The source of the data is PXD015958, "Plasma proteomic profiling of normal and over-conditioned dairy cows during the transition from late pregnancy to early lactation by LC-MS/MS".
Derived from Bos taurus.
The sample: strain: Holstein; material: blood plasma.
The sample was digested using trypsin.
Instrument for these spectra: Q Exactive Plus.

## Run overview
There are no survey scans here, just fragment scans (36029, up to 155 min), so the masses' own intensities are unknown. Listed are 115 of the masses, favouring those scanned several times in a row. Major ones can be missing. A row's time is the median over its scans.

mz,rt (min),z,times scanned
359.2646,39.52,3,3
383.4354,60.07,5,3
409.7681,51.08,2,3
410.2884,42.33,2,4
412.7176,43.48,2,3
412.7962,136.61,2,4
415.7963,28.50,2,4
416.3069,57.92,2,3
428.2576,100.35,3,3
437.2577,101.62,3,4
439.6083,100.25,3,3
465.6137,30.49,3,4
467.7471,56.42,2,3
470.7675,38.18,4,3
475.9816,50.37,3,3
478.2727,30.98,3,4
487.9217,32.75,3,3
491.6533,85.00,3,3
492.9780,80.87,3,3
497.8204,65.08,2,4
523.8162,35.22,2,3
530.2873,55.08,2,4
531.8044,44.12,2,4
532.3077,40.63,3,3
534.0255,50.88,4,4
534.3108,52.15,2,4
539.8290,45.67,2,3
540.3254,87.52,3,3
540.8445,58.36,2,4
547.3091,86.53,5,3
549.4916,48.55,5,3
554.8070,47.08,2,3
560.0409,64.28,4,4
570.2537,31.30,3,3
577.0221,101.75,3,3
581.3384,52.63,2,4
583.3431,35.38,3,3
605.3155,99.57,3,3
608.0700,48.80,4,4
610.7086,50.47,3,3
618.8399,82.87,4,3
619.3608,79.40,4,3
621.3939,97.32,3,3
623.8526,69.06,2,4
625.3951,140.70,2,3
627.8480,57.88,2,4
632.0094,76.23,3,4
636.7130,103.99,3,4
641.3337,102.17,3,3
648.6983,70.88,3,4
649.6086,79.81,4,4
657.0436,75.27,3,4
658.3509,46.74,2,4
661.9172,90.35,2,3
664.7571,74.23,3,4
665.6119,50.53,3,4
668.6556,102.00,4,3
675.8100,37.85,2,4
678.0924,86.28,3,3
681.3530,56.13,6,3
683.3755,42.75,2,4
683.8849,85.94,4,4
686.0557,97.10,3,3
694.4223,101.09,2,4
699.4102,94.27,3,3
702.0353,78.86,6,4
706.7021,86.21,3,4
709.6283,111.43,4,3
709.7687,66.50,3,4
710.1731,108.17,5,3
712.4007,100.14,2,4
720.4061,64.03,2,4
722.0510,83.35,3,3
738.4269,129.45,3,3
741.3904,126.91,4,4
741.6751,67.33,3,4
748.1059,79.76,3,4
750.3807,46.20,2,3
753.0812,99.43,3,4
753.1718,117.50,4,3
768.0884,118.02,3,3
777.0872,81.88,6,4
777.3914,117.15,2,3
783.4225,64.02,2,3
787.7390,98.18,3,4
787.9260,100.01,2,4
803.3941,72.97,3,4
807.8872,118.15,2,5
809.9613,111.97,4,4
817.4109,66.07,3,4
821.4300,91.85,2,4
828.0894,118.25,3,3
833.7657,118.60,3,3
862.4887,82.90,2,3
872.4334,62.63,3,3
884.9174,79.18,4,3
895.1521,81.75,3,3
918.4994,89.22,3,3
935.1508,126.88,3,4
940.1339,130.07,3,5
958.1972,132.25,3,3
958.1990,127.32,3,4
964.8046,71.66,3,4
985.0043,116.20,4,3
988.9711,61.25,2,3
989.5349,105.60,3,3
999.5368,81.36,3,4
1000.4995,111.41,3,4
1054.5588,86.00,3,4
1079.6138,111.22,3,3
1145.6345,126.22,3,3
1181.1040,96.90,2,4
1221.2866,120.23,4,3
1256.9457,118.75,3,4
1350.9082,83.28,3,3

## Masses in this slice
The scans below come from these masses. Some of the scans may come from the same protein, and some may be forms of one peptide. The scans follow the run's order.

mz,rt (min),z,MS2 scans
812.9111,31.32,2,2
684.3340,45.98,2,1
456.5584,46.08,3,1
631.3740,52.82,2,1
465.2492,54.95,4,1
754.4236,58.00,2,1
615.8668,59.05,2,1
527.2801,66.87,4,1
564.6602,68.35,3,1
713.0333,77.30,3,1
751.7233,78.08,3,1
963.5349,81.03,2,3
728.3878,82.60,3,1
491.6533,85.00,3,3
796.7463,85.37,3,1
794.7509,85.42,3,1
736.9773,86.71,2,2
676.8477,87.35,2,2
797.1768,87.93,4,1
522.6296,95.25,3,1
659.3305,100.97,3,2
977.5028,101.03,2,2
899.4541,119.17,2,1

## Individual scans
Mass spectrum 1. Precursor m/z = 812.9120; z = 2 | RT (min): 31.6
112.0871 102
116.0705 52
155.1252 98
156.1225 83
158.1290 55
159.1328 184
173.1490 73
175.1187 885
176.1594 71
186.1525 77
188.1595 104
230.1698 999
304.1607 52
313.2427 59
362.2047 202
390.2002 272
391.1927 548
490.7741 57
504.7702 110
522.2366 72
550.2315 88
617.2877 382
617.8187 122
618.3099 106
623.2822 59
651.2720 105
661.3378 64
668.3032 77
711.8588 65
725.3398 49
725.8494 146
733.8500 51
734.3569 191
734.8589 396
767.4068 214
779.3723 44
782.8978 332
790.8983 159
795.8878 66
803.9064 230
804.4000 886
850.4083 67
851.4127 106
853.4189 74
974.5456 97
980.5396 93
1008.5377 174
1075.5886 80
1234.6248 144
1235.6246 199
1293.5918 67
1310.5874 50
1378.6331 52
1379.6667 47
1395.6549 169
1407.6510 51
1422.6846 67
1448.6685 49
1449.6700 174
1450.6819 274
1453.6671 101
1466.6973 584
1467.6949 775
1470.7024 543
Leading candidate: (+229.16)-C(+57.02)C(+57.02)TK(+229.16)PESER, probability 99%
What each peak is: 175.12 is y1 +R; 304.16 is y2 +E; 391.19 is y3 +S; 617.29 is y5 +PE; 974.55 is y6 +K(+229.16); 1075.59 is y7 +T; 1235.62 is y8 +C(+57.02); 618.31 is y8(2+); 390.20 is b1 +(+229.16)-C(+57.02); 550.23 is b2 +C(+57.02); 651.27 is b3 +T; 1008.54 is b4 +K(+229.16); 504.77 is b4(2+); 1234.62 is b6 +PE; 617.82 is b6(2+); 661.34 is b7(2+) +S; 725.85 is b8(2+) +E; 362.20 is a1; 522.24 is a2; 623.28 is a3; 980.54 is a4; 803.91 is p-18(2+); 804.40 is p-17(2+); 112.09 is Imm-R-17; 230.17 is tag ion

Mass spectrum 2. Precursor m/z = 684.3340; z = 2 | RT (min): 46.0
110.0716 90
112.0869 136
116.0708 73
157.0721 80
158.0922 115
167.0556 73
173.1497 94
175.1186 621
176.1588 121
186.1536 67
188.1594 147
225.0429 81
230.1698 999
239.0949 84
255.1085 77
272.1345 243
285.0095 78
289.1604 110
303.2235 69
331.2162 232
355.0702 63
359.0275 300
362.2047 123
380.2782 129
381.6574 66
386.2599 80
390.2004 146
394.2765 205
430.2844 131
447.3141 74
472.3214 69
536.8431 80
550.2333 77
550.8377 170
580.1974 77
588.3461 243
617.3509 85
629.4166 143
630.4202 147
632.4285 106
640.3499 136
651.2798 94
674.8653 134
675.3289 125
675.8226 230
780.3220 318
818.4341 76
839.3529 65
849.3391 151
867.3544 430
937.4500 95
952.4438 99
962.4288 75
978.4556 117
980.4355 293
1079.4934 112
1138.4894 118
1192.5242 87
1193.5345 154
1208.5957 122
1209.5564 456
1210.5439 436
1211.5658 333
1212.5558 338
Leading candidate: (+229.16)-C(+57.02)C(+57.02)TESLVNR, probability 99%
What each peak is: 175.12 is y1 +R; 289.16 is y2 +N; 588.35 is y5 +SLV; 818.43 is y7 +TE; 978.46 is y8 +C(+57.02); 390.20 is b1 +(+229.16)-C(+57.02); 550.23 is b2 +C(+57.02); 651.28 is b3 +T; 780.32 is b4 +E; 867.35 is b5 +S; 980.44 is b6 +L; 1079.49 is b7 +V; 1193.53 is b8 +N; 158.09 is y1-17; 272.13 is y2-17; 849.34 is b5-18; 962.43 is b6-18; 362.20 is a1; 839.35 is a5; 952.44 is a6; 675.33 is p-18(2+); 675.82 is p-17(2+); 112.09 is Imm-R-17; 230.17 is tag ion

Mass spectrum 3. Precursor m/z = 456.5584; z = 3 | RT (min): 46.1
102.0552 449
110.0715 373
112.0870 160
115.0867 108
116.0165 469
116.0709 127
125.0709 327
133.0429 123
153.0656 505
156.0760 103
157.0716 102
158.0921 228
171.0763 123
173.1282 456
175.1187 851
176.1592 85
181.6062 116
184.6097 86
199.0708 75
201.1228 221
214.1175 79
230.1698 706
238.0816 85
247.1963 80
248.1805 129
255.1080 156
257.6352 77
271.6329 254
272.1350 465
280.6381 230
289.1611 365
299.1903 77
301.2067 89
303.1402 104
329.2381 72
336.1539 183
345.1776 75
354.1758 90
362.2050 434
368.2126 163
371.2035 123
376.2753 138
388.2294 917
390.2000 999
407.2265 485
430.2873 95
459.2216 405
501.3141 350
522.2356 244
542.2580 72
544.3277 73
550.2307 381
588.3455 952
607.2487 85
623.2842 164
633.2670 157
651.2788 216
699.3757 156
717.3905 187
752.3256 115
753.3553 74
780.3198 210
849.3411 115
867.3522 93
The same neutral mass as scan 2, in a different charge state and at about the same time. Recurring here: that scan's b1, b2, b3, b4, b5, y1, y2 and y5.
Leading candidate: (+229.16)-C(+57.02)C(+57.02)TESLVNR, probability 99%
What each peak is: 175.12 is y1 +R; 289.16 is y2 +N; 388.23 is y3 +V; 501.31 is y4 +L; 588.35 is y5 +S; 717.39 is y6 +E; 390.20 is b1 +(+229.16)-C(+57.02); 550.23 is b2 +C(+57.02); 651.28 is b3 +T; 780.32 is b4 +E; 867.35 is b5 +S; 158.09 is y1-17; 272.14 is y2-17; 371.20 is y3-17; 699.38 is y6-18; 633.27 is b3-18; 849.34 is b5-18; 362.21 is a1; 522.24 is a2; 623.28 is a3; 752.33 is a4; 173.13 is internal-SL-28; 201.12 is internal-SL; 214.12 is internal-VN; 102.06 is Imm-E; 112.09 is Imm-R-17; 133.04 is Imm-C(cam); 230.17 is tag ion

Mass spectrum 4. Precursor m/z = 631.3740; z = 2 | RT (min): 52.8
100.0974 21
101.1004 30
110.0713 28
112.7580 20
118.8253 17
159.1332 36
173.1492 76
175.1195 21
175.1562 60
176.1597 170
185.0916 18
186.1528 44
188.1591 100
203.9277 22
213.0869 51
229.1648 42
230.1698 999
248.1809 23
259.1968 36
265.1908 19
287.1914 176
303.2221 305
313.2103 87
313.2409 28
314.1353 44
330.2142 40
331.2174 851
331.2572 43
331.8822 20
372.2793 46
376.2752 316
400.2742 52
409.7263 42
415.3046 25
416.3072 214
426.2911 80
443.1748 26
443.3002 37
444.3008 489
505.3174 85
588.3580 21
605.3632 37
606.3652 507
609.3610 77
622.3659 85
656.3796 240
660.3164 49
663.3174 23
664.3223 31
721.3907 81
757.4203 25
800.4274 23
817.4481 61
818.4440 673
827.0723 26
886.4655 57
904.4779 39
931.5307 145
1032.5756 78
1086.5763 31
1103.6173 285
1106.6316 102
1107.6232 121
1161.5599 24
Leading candidate: (+229.16)-TLPDTEK(+229.16), probability 99%
What each peak is: 376.28 is y1 +K(+229.16); 505.32 is y2 +E; 606.37 is y3 +T; 721.39 is y4 +D; 818.44 is y5 +P; 409.73 is y5(2+); 931.53 is y6 +L; 331.22 is b1 +(+229.16)-T; 444.30 is b2 +L; 656.38 is b4 +PD; 757.42 is b5 +T; 886.47 is b6 +E; 588.36 is y3-18; 800.43 is y5-18; 426.29 is b2-18; 303.22 is a1; 416.31 is a2; 622.37 is p-18(2+); 185.09 is internal-PD-28; 213.09 is internal-PD; 314.14 is internal-PDT; 443.17 is internal-PDTE; 230.17 is tag ion

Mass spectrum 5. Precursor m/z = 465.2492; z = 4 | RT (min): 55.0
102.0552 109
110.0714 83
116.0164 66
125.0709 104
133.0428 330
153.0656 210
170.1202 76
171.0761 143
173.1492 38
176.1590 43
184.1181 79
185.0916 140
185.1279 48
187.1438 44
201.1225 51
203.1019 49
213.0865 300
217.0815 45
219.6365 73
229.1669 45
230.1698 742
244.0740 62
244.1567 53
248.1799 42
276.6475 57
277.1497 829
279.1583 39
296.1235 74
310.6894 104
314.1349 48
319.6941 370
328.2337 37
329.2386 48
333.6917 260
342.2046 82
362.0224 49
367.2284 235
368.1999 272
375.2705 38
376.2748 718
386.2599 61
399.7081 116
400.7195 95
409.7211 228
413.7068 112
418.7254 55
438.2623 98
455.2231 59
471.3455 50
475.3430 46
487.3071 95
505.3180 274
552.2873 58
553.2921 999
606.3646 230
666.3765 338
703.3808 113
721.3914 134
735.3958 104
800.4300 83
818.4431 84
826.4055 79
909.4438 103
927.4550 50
Against scan 4, this peptide measures about 596.23 Da heavier. Recurring here: scan 4's y1, y2, y3, y4, y5 and y5(2+). Moved by the same mass: scan 4's b1 to 927.46 (b6 here).
Leading candidate: (+229.16)-HADIC(+57.02)TLPDTEK(+229.16), probability 99%
What each peak is: 376.27 is y1 +K(+229.16); 505.32 is y2 +E; 606.36 is y3 +T; 721.39 is y4 +D; 818.44 is y5 +P; 409.72 is y5(2+); 367.23 is b1 +(+229.16)-H; 184.12 is b1(2+); 438.26 is b2 +A; 219.64 is b2(2+); 553.29 is b3 +D; 277.15 is b3(2+); 666.38 is b4 +I; 333.69 is b4(2+); 826.41 is b5 +C(+57.02); 413.71 is b5(2+); 927.46 is b6 +T; 487.31 is y2-18; 244.16 is y2-18(2+); 703.38 is y4-18; 800.43 is y5-18; 400.72 is y5-18(2+); 909.44 is b6-18; 455.22 is b6-18(2+); 185.09 is internal-PD-28; 213.09 is internal-PD; 217.08 is internal-DT; 296.12 is internal-PDT-18; 314.13 is internal-PDT; 102.06 is Imm-E; 110.07 is Imm-H; 133.04 is Imm-C(cam); 230.17 is tag ion

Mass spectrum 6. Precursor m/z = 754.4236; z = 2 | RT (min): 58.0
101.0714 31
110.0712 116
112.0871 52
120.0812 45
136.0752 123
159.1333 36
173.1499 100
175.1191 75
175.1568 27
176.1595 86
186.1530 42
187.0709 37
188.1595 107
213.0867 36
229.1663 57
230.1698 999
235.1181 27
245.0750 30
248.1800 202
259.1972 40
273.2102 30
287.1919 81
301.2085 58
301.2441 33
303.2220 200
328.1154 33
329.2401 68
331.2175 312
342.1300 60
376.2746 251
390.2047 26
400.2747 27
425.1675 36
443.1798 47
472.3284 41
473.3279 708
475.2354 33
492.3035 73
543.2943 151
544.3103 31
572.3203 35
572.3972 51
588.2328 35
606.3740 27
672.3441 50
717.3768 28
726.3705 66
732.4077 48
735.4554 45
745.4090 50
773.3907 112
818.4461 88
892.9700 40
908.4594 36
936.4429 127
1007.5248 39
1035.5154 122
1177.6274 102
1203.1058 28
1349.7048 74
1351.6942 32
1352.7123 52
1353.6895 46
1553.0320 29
Leading candidate: (+229.16)-TPDETYVPK(+229.16), probability 99%
What each peak is: 376.27 is y1 +K(+229.16); 473.33 is y2 +P; 572.40 is y3 +V; 735.46 is y4 +Y; 1177.63 is y8; 331.22 is b1 +(+229.16)-T; 543.29 is b3 +PD; 672.34 is b4 +E; 773.39 is b5 +T; 936.44 is b6 +Y; 1035.52 is b7 +V; 303.22 is a1; 400.27 is a2; 908.46 is a6; 1007.52 is a7; 745.41 is p-18(2+); 213.09 is internal-PD; 245.08 is internal-DE; 342.13 is internal-PDE; 443.18 is internal-PDET; 136.08 is Imm-Y; 230.17 is tag ion

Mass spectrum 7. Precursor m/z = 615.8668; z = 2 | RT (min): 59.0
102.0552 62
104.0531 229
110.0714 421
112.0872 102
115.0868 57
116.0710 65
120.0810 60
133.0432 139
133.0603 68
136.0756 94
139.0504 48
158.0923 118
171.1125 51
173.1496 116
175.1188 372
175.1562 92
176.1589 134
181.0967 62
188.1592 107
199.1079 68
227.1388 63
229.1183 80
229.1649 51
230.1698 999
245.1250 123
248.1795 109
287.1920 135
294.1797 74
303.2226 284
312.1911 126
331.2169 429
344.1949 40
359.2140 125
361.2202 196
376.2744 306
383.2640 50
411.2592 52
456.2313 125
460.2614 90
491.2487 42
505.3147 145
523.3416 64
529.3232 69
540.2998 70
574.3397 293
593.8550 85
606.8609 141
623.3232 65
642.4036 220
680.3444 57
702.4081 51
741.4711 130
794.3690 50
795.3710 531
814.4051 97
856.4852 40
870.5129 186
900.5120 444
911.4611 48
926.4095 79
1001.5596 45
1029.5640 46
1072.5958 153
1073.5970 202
Leading candidate: (+229.16)-TPTLVEVSR, probability 99%
What each peak is: 175.12 is y1 +R; 361.22 is y3 +VS; 702.41 is y6 +LVE; 900.51 is y8 +PT; 331.22 is b1 +(+229.16)-T; 529.32 is b3 +PT; 642.40 is b4 +L; 741.47 is b5 +V; 870.51 is b6 +E; 158.09 is y1-17; 245.13 is y2-17; 344.19 is y3-17; 303.22 is a1; 606.86 is p-18(2+); 294.18 is internal-PTL-18; 312.19 is internal-PTL; 411.26 is internal-PTLV; 540.30 is internal-PTLVE; 102.06 is Imm-E; 112.09 is Imm-R-17; 230.17 is tag ion

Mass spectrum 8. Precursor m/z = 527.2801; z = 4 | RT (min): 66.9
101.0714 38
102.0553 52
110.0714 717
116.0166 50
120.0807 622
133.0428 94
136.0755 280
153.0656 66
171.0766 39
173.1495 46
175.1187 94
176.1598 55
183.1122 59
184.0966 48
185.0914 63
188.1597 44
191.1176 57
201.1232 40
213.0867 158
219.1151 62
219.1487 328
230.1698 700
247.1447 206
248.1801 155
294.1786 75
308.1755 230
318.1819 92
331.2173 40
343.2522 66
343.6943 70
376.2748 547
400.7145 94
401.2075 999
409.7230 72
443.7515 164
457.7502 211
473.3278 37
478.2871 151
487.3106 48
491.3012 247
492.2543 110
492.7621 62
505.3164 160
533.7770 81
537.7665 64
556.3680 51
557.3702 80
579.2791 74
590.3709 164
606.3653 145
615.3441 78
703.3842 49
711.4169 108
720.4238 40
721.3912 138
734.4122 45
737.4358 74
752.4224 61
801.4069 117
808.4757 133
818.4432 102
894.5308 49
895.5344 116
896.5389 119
Compared with scan 5, the neutral mass is about 248.12 Da heavier. Shared peaks include scan 5's y1, y2, y3, y4, y5 and y5(2+). Moved by the same mass, divided by the ion's charge: that scan's b1 to 615.34 (b3 here), b1(2+) to 308.18 (b3(2+) here), b2(2+) to 343.69 (b4(2+) here), b3 to 801.41 (b5 here), b3(2+) to 401.21 (b5(2+) here).
Leading candidate: (+229.16)-TFHADIC(+57.02)TLPDTEK(+229.16), probability 99%
What each peak is: 376.27 is y1 +K(+229.16); 505.32 is y2 +E; 606.37 is y3 +T; 721.39 is y4 +D; 818.44 is y5 +P; 409.72 is y5(2+); 331.22 is b1 +(+229.16)-T; 478.29 is b2 +F; 615.34 is b3 +H; 308.18 is b3(2+); 343.69 is b4(2+) +A; 801.41 is b5 +D; 401.21 is b5(2+); 457.75 is b6(2+) +I; 537.77 is b7(2+) +C(+57.02); 487.31 is y2-18; 703.38 is y4-18; 579.28 is b8-18(2+); 185.09 is internal-PD-28; 213.09 is internal-PD; 102.06 is Imm-E; 110.07 is Imm-H; 120.08 is Imm-F; 133.04 is Imm-C(cam); 230.17 is tag ion

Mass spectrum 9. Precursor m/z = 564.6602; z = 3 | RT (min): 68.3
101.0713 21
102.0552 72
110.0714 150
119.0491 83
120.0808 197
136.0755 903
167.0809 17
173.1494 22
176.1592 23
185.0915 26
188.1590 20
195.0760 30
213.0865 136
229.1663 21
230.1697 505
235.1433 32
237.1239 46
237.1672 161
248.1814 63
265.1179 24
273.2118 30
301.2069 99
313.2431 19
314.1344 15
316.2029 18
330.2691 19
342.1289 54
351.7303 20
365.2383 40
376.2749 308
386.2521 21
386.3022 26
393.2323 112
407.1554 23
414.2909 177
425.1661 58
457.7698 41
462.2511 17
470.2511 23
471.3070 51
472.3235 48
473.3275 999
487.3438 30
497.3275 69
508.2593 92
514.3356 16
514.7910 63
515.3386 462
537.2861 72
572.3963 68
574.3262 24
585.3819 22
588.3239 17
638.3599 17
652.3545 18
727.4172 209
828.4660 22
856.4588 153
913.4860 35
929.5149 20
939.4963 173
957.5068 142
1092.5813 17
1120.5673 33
Relative to scan 6, the neutral mass is about 184.13 Da heavier. Recurring here: scan 6's y1, y2 and y3. Moved by the same mass: that scan's b1 to 515.34 (b3 here), b3 to 727.42 (b5 here), b4 to 856.46 (b6 here), b5 to 957.51 (b7 here), b6 to 1120.57 (b8 here).
Leading candidate: (+229.16)-ALTPDETYVPK(+229.16), probability 99%
What each peak is: 376.27 is y1 +K(+229.16); 473.33 is y2 +P; 237.17 is y2(2+); 572.40 is y3 +V; 301.21 is b1 +(+229.16)-A; 414.29 is b2 +L; 515.34 is b3 +T; 727.42 is b5 +PD; 856.46 is b6 +E; 957.51 is b7 +T; 1120.57 is b8 +Y; 497.33 is b3-18; 939.50 is b7-18; 273.21 is a1; 487.34 is a3; 828.47 is a6; 929.51 is a7; 1092.58 is a8; 185.09 is internal-PD-28; 213.09 is internal-PD; 237.12 is internal-TY-28; 265.12 is internal-TY; 314.13 is internal-TPD; 342.13 is internal-PDE; 102.06 is Imm-E; 136.08 is Imm-Y; 230.17 is tag ion

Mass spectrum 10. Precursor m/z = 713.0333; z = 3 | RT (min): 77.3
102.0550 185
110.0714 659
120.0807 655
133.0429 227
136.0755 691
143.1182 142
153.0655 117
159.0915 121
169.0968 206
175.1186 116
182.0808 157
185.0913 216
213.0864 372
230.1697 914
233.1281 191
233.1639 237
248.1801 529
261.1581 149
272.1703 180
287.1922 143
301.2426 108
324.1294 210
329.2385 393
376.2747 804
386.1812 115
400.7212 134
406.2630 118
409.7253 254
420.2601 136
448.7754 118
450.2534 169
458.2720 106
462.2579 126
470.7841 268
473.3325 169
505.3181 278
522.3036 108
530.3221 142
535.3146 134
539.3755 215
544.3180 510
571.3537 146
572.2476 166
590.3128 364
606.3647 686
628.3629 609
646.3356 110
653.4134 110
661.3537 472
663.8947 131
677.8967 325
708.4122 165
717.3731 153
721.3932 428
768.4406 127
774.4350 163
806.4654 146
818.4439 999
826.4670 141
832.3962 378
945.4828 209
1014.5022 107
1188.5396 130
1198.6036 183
Relative to scan 8, this peptide measures about 30.99 Da heavier. The peaks in common include that scan's y1, y2, y3, y4, y5 and y5(2+). Moved by the same mass: scan 8's b3 to 646.34 (b5 here), b5 to 832.40 (b7 here).
Leading candidate: LFTFHADIC(+57.02)TLPDTEK(+229.16), probability 99%
What each peak is: 376.27 is y1 +K(+229.16); 505.32 is y2 +E; 606.36 is y3 +T; 721.39 is y4 +D; 818.44 is y5 +P; 409.73 is y5(2+); 261.16 is b2 +LF; 646.34 is b5 +TFH; 717.37 is b6 +A; 832.40 is b7 +D; 945.48 is b8 +I; 400.72 is y5-18(2+); 1188.54 is b10-18; 233.16 is a2; 324.13 is internal-HAD; 386.18 is internal-TFH; 102.06 is Imm-E; 110.07 is Imm-H; 120.08 is Imm-F; 133.04 is Imm-C(cam); 230.17 is tag ion

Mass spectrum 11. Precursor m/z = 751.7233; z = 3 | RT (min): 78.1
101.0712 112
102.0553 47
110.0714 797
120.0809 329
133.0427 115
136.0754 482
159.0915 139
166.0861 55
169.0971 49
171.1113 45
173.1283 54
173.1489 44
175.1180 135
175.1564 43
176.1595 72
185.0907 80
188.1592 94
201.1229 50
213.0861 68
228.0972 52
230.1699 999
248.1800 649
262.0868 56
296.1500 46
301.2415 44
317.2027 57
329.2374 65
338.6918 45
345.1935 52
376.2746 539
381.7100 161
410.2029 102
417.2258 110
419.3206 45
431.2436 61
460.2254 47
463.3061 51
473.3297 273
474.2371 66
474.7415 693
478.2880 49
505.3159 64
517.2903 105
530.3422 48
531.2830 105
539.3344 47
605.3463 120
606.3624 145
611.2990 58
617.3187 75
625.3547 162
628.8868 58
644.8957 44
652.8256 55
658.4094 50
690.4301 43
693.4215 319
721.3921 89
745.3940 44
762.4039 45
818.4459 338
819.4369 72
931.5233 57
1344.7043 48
Compared with scan 10, the neutral mass is about 116.07 Da heavier. Recurring here: that scan's y1, y2, y3, y4 and y5. Moved by the same mass: scan 10's b5 to 762.40 (b4 here).
Leading candidate: (+229.16)-FTFHADIC(+57.02)TLPDTEK(+229.16), probability 99%
What each peak is: 376.27 is y1 +K(+229.16); 505.32 is y2 +E; 606.36 is y3 +T; 721.39 is y4 +D; 818.45 is y5 +P; 931.52 is y6 +L; 478.29 is b2 +(+229.16)-FT; 625.35 is b3 +F; 762.40 is b4 +H; 381.71 is b4(2+); 417.23 is b5(2+) +A; 474.74 is b6(2+) +D; 531.28 is b7(2+) +I; 611.30 is b8(2+) +C(+57.02); 652.83 is b9-18(2+); 185.09 is internal-PD-28; 213.09 is internal-PD; 262.09 is internal-C(+57.02)T; 102.06 is Imm-E; 110.07 is Imm-H; 120.08 is Imm-F; 133.04 is Imm-C(cam); 230.17 is tag ion

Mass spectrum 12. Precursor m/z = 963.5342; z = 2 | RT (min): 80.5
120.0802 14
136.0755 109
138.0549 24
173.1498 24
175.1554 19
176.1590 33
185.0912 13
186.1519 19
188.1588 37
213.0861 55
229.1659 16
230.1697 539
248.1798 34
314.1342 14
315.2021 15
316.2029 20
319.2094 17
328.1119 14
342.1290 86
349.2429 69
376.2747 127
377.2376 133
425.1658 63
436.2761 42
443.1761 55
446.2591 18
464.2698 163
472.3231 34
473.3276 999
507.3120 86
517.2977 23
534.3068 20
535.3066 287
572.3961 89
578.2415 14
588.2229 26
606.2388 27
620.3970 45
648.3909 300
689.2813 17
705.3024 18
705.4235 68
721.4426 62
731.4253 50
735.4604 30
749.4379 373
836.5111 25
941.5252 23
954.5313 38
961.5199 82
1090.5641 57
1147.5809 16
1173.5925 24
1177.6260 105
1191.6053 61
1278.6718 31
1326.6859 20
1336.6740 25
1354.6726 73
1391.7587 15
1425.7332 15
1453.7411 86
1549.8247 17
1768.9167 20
Compared with scan 9, the neutral mass is about 234.10 Da heavier. Recurring here: that scan's y1, y2 and y3. Moved by the same mass: scan 9's b1 to 535.31 (b3 here), b2 to 648.39 (b4 here), b3 to 749.44 (b5 here), b5 to 961.52 (b7 here), b6 to 1090.56 (b8 here).
Leading candidate: (+229.16)-FSALTPDETYVPK(+229.16), probability 99%
What each peak is: 376.27 is y1 +K(+229.16); 473.33 is y2 +P; 572.40 is y3 +V; 735.46 is y4 +Y; 836.51 is y5 +T; 1177.63 is y8 +PDE; 1278.67 is y9 +T; 1391.76 is y10 +L; 1549.82 is y12 +SA; 377.24 is b1 +(+229.16)-F; 464.27 is b2 +S; 535.31 is b3 +A; 648.39 is b4 +L; 749.44 is b5 +T; 961.52 is b7 +PD; 1090.56 is b8 +E; 1191.61 is b9 +T; 1354.67 is b10 +Y; 1453.74 is b11 +V; 446.26 is b2-18; 517.30 is b3-18; 731.43 is b5-18; 1173.59 is b9-18; 349.24 is a1; 436.28 is a2; 507.31 is a3; 620.40 is a4; 721.44 is a5; 954.53 is p-18(2+); 185.09 is internal-PD-28; 213.09 is internal-PD; 314.13 is internal-TPD; 342.13 is internal-PDE; 443.18 is internal-TPDE; 606.24 is internal-PDETY; 705.30 is internal-PDETYV; 120.08 is Imm-F; 136.08 is Imm-Y; 230.17 is tag ion

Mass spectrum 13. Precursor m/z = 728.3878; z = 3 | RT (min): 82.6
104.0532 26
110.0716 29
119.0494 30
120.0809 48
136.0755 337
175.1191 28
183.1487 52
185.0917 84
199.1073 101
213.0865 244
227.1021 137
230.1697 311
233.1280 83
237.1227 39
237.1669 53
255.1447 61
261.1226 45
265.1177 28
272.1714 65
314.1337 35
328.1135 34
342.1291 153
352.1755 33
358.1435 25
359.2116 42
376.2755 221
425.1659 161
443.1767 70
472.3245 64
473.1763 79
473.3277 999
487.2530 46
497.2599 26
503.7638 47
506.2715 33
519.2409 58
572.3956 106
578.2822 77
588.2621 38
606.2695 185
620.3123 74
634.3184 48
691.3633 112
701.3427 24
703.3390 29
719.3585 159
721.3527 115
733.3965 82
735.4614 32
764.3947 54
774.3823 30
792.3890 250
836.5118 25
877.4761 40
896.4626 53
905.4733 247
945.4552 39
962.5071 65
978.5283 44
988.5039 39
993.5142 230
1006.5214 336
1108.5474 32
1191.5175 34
Compared with scan 12, the neutral mass is about 257.09 Da heavier. The peaks in common include that scan's y1, y2, y3, y4 and y5. Shifted by that mass: that scan's b1 to 634.32 (b3 here), b2 to 721.35 (b4 here), b3 to 792.39 (b5 here), b4 to 905.47 (b6 here), b5 to 1006.52 (b7 here).
Leading candidate: (+229.16)-PC(+57.02)FSALTPDETYVPK(+229.16), probability 99%
What each peak is: 376.28 is y1 +K(+229.16); 473.33 is y2 +P; 237.17 is y2(2+); 572.40 is y3 +V; 735.46 is y4 +Y; 836.51 is y5 +T; 487.25 is b2 +(+229.16)-PC(+57.02); 634.32 is b3 +F; 721.35 is b4 +S; 792.39 is b5 +A; 905.47 is b6 +L; 1006.52 is b7 +T; 703.34 is b4-18; 774.38 is b5-18; 988.50 is b7-18; 764.39 is a5; 877.48 is a6; 978.53 is a7; 185.09 is internal-PD-28; 199.11 is internal-TP; 213.09 is internal-PD; 237.12 is internal-TY-28; 265.12 is internal-TY; 314.13 is internal-TPD; 342.13 is internal-PDE; 443.18 is internal-TPDE; 120.08 is Imm-F; 136.08 is Imm-Y; 230.17 is tag ion

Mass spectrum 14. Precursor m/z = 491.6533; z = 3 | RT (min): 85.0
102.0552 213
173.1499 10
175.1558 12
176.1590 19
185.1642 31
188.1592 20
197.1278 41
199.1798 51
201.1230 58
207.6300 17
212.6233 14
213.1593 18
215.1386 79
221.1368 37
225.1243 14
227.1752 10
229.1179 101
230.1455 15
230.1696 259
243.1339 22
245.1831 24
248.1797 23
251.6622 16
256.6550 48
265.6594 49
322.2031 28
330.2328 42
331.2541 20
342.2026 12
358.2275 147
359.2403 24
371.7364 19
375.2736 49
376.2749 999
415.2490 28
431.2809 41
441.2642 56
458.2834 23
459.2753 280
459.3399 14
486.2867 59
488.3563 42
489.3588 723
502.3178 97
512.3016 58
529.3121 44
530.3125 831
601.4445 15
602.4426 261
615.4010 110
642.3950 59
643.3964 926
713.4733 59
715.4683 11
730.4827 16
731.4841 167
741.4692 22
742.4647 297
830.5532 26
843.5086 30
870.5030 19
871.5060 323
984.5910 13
Leading candidate: (+229.16)-QTALVELLK(+229.16), probability 99%
What each peak is: 376.27 is y1 +K(+229.16); 489.36 is y2 +L; 245.18 is y2(2+); 602.44 is y3 +L; 731.48 is y4 +E; 830.55 is y5 +V; 358.23 is b1 +(+229.16)-Q; 459.28 is b2 +T; 530.31 is b3 +A; 643.40 is b4 +L; 742.46 is b5 +V; 871.51 is b6 +E; 984.59 is b7 +L; 713.47 is y4-18; 441.26 is b2-18; 512.30 is b3-18; 330.23 is a1; 431.28 is a2; 502.32 is a3; 615.40 is a4; 843.51 is a6; 185.16 is internal-LV-28; 199.18 is internal-LL-28; 201.12 is internal-VE-28; 213.16 is internal-LV; 215.14 is internal-EL-28; 225.12 is internal-EL-18; 227.18 is internal-LL; 229.12 is internal-VE; 243.13 is internal-EL; 342.20 is internal-LVE; 102.06 is Imm-E; 230.17 is tag ion

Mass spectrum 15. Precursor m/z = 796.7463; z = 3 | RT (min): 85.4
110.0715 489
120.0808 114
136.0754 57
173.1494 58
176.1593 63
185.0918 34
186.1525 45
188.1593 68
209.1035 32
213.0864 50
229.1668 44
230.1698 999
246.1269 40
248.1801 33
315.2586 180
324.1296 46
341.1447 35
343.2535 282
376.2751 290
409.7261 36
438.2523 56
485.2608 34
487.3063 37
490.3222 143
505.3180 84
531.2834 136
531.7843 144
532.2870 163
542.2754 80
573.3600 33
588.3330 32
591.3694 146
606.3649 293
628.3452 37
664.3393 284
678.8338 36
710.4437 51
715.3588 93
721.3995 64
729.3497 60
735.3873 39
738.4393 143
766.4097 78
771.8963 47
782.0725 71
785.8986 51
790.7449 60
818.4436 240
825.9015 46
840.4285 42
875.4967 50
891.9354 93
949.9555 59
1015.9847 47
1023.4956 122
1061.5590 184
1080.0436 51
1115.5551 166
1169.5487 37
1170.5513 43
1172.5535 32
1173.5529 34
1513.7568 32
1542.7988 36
Leading candidate: no peptide assigned

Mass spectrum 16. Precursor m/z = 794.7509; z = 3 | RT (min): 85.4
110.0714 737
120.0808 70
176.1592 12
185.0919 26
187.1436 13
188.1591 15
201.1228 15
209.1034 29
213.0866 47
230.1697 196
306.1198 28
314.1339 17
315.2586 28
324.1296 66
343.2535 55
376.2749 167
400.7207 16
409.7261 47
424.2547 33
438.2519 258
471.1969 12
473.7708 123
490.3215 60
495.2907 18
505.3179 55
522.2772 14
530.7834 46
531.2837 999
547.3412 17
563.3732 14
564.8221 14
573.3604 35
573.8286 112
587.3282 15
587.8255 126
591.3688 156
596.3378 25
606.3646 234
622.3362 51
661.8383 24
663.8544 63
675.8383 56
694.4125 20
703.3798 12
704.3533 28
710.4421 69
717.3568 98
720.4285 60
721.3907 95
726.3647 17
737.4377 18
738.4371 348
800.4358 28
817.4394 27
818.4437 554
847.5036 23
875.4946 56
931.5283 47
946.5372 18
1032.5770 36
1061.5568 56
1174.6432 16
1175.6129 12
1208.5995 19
Leading candidate: no confident match

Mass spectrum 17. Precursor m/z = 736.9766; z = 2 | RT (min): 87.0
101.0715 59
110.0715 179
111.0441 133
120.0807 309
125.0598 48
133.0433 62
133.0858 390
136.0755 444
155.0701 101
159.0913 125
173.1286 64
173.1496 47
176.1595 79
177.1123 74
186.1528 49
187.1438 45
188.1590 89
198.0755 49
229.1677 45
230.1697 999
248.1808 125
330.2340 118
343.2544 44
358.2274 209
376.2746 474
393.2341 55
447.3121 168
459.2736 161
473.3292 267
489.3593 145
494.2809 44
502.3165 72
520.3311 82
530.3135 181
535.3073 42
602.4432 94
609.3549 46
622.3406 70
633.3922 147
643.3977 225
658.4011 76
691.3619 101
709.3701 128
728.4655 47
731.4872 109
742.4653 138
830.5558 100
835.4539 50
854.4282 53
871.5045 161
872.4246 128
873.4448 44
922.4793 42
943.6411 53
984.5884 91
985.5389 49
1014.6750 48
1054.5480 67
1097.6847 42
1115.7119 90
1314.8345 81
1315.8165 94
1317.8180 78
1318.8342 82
The same neutral mass as scan 14, at another charge, but 2 min later. Recurring here: that scan's b5, b6, b7, y1, y2, y3, y4 and y5.
Leading candidate: (+229.16)-QTALVELLK(+229.16), probability 99%
What each peak is: 376.27 is y1 +K(+229.16); 489.36 is y2 +L; 602.44 is y3 +L; 731.49 is y4 +E; 830.56 is y5 +V; 943.64 is y6 +L; 1014.68 is y7 +A; 1115.71 is y8 +T; 358.23 is b1 +(+229.16)-Q; 459.27 is b2 +T; 530.31 is b3 +A; 643.40 is b4 +L; 742.47 is b5 +V; 871.50 is b6 +E; 984.59 is b7 +L; 1097.68 is b8 +L; 330.23 is a1; 502.32 is a3; 728.47 is p-17(2+); 101.07 is Imm-Q; 230.17 is tag ion

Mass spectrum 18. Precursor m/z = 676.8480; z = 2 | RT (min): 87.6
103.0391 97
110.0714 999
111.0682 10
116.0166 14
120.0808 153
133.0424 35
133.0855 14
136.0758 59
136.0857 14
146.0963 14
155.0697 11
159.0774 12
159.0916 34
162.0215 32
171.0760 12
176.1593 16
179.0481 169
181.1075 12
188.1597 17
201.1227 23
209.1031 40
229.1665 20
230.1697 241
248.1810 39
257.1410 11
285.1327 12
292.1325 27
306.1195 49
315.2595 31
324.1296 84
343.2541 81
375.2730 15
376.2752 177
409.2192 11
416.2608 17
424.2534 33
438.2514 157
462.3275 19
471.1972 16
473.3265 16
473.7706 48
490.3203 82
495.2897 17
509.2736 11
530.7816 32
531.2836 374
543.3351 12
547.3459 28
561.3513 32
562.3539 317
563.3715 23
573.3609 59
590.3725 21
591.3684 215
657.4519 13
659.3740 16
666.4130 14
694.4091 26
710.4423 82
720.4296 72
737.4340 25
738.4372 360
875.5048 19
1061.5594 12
Leading candidate: (+229.16)-LFTFHADIC(+57.02), probability 50%; or (+229.16)-LFTFHADLC(+57.02), probability 50%
The sequence fits with Ile and with Leu.
What each peak is, taking the likeliest candidate: 179.05 is y1 +C(+57.02); 292.13 is y2 +I; 343.25 is b1 +(+229.16)-L; 490.32 is b2 +F; 591.37 is b3 +T; 738.44 is b4 +F; 438.25 is b5(2+) +H; 473.77 is b6(2+) +A; 1061.56 is b7 +D; 531.28 is b7(2+); 573.36 is b3-18; 720.43 is b4-18; 315.26 is a1; 462.33 is a2; 563.37 is a3; 710.44 is a4; 181.11 is internal-HA-28; 209.10 is internal-HA; 257.14 is internal-FH-28; 285.13 is internal-FH; 324.13 is internal-HAD; 471.20 is internal-FHAD; 110.07 is Imm-H; 120.08 is Imm-F; 133.04 is Imm-C(cam); 230.17 is tag ion

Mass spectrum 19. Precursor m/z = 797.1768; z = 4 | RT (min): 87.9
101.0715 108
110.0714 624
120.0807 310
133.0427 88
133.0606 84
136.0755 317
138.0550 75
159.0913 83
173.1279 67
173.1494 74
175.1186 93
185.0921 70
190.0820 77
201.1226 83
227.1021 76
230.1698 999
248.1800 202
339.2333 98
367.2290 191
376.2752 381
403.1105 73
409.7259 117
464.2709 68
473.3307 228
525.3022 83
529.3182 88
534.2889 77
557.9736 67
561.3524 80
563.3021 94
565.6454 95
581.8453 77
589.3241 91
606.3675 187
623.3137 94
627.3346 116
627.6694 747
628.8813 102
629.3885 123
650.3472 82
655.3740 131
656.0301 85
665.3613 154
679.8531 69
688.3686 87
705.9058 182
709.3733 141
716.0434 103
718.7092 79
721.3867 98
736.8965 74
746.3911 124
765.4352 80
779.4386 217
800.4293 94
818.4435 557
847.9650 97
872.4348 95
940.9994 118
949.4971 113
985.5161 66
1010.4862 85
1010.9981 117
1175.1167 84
Against scan 11, this peptide measures about 932.53 Da heavier. Shared peaks include that scan's y1, y3, y4 and y5. Shifted by that mass, divided by the ion's charge: scan 11's b4(2+) to 847.97 (b10(2+) here), b6(2+) to 941.00 (b12(2+) here).
Leading candidate: (+229.16)-AFDEK(+229.16)LFTFHADIC(+57.02)TLPDTEK(+229.16), probability 99%
What each peak is: 376.28 is y1 +K(+229.16); 606.37 is y3 +TE; 721.39 is y4 +D; 818.44 is y5 +P; 409.73 is y5(2+); 746.39 is y11(2+); 563.30 is b3 +(+229.16)-AFD; 525.30 is b5(2+) +EK(+229.16); 581.85 is b6(2+) +L; 655.37 is b7(2+) +F; 705.91 is b8(2+) +T; 779.44 is b9(2+) +F; 847.97 is b10(2+) +H; 565.65 is b10(3+); 589.32 is b11(3+) +A; 941.00 is b12(2+) +D; 627.67 is b12(3+); 665.36 is b13(3+) +I; 718.71 is b14(3+) +C(+57.02); 800.43 is y5-18; 110.07 is Imm-H; 120.08 is Imm-F; 133.04 is Imm-C(cam); 230.17 is tag ion

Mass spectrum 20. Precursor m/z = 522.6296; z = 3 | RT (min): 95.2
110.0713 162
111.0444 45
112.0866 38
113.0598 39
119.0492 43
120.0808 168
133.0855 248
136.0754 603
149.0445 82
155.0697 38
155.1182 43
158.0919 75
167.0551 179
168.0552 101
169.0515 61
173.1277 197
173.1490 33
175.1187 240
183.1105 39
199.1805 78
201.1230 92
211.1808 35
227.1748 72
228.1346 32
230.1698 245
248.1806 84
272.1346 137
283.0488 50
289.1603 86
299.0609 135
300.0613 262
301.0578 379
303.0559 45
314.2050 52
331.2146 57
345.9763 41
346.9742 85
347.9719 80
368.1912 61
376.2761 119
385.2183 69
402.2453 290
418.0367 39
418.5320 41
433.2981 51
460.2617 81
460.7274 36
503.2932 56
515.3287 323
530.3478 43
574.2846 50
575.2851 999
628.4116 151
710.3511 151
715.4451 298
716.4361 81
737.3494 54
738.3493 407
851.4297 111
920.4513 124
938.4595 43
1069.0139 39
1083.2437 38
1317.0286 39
Leading candidate: (+229.16)-TEDYLSLILNR, probability 99%
What each peak is: 175.12 is y1 +R; 289.16 is y2 +N; 402.25 is y3 +L; 515.33 is y4 +I; 628.41 is y5 +L; 715.45 is y6 +S; 331.21 is b1 +(+229.16)-T; 460.26 is b2 +E; 575.29 is b3 +D; 738.35 is b4 +Y; 851.43 is b5 +L; 938.46 is b6 +S; 158.09 is y1-17; 272.13 is y2-17; 385.22 is y3-17; 920.45 is b6-18; 710.35 is a4; 173.13 is internal-LS-28; 183.11 is internal-LS-18; 199.18 is internal-LI-28; 201.12 is internal-LS; 227.17 is internal-LI; 228.13 is internal-LN; 314.21 is internal-LSL; 112.09 is Imm-R-17; 136.08 is Imm-Y; 230.17 is tag ion

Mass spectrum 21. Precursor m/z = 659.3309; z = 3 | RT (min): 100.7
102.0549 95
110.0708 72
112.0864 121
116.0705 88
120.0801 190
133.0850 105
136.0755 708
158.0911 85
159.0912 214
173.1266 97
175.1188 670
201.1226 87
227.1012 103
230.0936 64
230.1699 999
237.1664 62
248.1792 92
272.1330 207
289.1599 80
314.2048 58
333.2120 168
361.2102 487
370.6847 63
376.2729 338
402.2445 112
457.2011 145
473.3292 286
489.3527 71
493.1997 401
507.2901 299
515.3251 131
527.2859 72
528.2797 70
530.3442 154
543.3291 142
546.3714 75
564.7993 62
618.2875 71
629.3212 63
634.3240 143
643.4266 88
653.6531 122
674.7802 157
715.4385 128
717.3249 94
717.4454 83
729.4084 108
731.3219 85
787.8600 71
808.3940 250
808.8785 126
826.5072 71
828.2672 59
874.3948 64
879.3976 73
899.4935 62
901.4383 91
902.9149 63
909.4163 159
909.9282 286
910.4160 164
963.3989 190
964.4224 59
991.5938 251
Relative to scan 20, the neutral mass is about 410.10 Da heavier. Shared peaks include that scan's y1, y2, y3, y4 and y6.
Leading candidate: (+229.16)-MPC(+57.02)TEDYLSLILNR with a sodium ion in place of a proton (+21.982 Da) (unlocalised), probability 90%
What each peak is: 175.12 is y1 +R; 289.16 is y2 +N; 402.24 is y3 +L; 515.33 is y4 +I; 715.44 is y6 +SL; 991.59 is y8 +YL; 564.80 is y9(2+) +D(+21.98); 629.32 is y10(2+) +E; 808.39 is y13(2+) +PC(+57.02)T; 361.21 is b1 +(+229.16)-M; 618.29 is b3 +PC(+57.02); 158.09 is y1-17; 272.13 is y2-17; 333.21 is a1; 653.65 is p-17(3+); 314.20 is internal-LSL; 102.05 is Imm-E; 112.09 is Imm-R-17; 136.08 is Imm-Y; 230.17 is tag ion

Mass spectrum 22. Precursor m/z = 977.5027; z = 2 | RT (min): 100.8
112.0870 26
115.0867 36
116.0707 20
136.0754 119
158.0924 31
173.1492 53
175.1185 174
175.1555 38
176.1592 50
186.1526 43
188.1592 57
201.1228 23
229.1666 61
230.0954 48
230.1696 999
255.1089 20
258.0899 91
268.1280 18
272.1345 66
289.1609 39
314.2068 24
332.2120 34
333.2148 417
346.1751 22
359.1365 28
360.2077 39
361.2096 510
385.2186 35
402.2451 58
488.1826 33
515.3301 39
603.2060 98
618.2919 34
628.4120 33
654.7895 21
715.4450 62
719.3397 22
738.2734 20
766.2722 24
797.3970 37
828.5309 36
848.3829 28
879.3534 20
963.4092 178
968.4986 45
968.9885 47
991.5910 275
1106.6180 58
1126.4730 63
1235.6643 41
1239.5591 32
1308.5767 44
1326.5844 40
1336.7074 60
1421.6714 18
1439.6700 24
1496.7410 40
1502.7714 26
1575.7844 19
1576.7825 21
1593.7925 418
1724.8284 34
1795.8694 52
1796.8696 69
Relative to scan 21, this peptide measures about 21.98 Da lighter. Shared peaks include scan 21's b1, b3, y1, y2, y3, y4, y6 and y8. Shifted by that mass, divided by the ion's charge: scan 21's y13(2+) to 797.40.
Leading candidate: (+229.16)-MPC(+57.02)TEDYLSLILNR, probability 99%
What each peak is: 175.12 is y1 +R; 289.16 is y2 +N; 402.25 is y3 +L; 515.33 is y4 +I; 628.41 is y5 +L; 715.45 is y6 +S; 828.53 is y7 +L; 991.59 is y8 +Y; 1106.62 is y9 +D; 1235.66 is y10 +E; 1336.71 is y11 +T; 1496.74 is y12 +C(+57.02); 1593.79 is y13 +P; 797.40 is y13(2+); 361.21 is b1 +(+229.16)-M; 618.29 is b3 +PC(+57.02); 719.34 is b4 +T; 848.38 is b5 +E; 963.41 is b6 +D; 1126.47 is b7 +Y; 1239.56 is b8 +L; 1326.58 is b9 +S; 1439.67 is b10 +L; 158.09 is y1-17; 272.13 is y2-17; 385.22 is y3-17; 1575.78 is y13-18; 1308.58 is b9-18; 1421.67 is b10-18; 333.21 is a1; 968.50 is p-18(2+); 968.99 is p-17(2+); 201.12 is internal-LS; 230.10 is internal-PC(+57.02)-28; 258.09 is internal-PC(+57.02); 314.21 is internal-LSL; 359.14 is internal-PC(+57.02)T; 488.18 is internal-PC(+57.02)TE; 603.21 is internal-PC(+57.02)TED; 766.27 is internal-PC(+57.02)TEDY; 112.09 is Imm-R-17; 136.08 is Imm-Y; 230.17 is tag ion; 1576.78 is y13-18+i

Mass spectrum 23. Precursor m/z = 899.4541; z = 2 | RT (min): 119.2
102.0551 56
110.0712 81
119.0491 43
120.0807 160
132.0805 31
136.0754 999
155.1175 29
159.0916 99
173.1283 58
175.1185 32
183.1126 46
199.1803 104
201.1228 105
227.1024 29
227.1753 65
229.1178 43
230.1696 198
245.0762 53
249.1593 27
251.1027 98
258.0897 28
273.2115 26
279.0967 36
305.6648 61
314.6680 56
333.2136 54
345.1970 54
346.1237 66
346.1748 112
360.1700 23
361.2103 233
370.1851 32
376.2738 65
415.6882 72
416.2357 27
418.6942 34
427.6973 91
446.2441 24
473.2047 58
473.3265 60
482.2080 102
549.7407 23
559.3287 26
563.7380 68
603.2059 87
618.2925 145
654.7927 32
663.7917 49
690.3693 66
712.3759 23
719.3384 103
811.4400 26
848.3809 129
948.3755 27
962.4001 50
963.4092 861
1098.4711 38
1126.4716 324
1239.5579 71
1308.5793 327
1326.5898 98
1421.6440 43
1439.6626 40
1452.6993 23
Relative to scan 22, the neutral mass is about 156.10 Da lighter. The peaks in common include that scan's b3, b4, b5, b6, b7, b8, b9 and b10.
Leading candidate: (+229.16)-MPC(+57.02)TEDYLSLILN, probability 99%
What each peak is: 361.21 is b1 +(+229.16)-M; 618.29 is b3 +PC(+57.02); 719.34 is b4 +T; 848.38 is b5 +E; 963.41 is b6 +D; 1126.47 is b7 +Y; 1239.56 is b8 +L; 1326.59 is b9 +S; 1439.66 is b10 +L; 229.12 is y2-17; 1308.58 is b9-18; 333.21 is a1; 1098.47 is a7; 173.13 is internal-LS-28; 183.11 is internal-LS-18; 199.18 is internal-LI-28; 201.12 is internal-LS; 227.18 is internal-LI; 245.08 is internal-ED; 251.10 is internal-DY-28; 258.09 is internal-PC(+57.02); 279.10 is internal-DY; 346.12 is internal-TED; 603.21 is internal-PC(+57.02)TED; 102.06 is Imm-E; 136.08 is Imm-Y; 230.17 is tag ion

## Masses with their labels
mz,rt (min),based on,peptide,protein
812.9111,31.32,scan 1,(+229.16)-C(+57.02)C(+57.02)TK(+229.16)PESER,ALB
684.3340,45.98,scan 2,(+229.16)-C(+57.02)C(+57.02)TESLVNR,ALB
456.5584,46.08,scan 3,(+229.16)-C(+57.02)C(+57.02)TESLVNR,ALB
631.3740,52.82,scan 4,(+229.16)-TLPDTEK(+229.16),ALB
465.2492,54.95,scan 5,(+229.16)-HADIC(+57.02)TLPDTEK(+229.16),ALB
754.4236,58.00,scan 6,(+229.16)-TPDETYVPK(+229.16),ALB
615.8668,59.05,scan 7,(+229.16)-TPTLVEVSR,ALB
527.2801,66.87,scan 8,(+229.16)-TFHADIC(+57.02)TLPDTEK(+229.16),ALB
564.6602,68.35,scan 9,(+229.16)-ALTPDETYVPK(+229.16),ALB
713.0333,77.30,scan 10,LFTFHADIC(+57.02)TLPDTEK(+229.16),ALB
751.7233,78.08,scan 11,(+229.16)-FTFHADIC(+57.02)TLPDTEK(+229.16),ALB
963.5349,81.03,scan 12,(+229.16)-FSALTPDETYVPK(+229.16),ALB
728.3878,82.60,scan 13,(+229.16)-PC(+57.02)FSALTPDETYVPK(+229.16),ALB
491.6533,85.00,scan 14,(+229.16)-QTALVELLK(+229.16),ALB
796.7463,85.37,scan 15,no label,-
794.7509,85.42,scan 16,no label,-
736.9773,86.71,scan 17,(+229.16)-QTALVELLK(+229.16),ALB
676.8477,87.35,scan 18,(+229.16)-LFTFHADIC(+57.02) (I or L uncertain),ALB (or a close relative)
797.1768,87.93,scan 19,(+229.16)-AFDEK(+229.16)LFTFHADIC(+57.02)TLPDTEK(+229.16),ALB
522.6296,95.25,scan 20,(+229.16)-TEDYLSLILNR,ALB
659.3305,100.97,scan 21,"(+229.16)-MPC(+57.02)TEDYLSLILNR and a sodium ion in place of a proton (+21.982 Da), position not fixed by the fragments",ALB
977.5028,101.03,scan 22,(+229.16)-MPC(+57.02)TEDYLSLILNR,ALB
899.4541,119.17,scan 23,(+229.16)-MPC(+57.02)TEDYLSLILN,ALB

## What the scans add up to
- Scans 1, 2, 3, 4, 5, 6, 7, 8, 9, 10, 11, 12, 13, 14, 17, 18, 19, 20, 21, 22 and 23: 18 peptides of Albumin (ALB, P02769). These scans cover residues 443-451, 460-482, 499-507, 509-544 and 549-557 of its 607 residues. 1 of the peptides could also come from a close relative.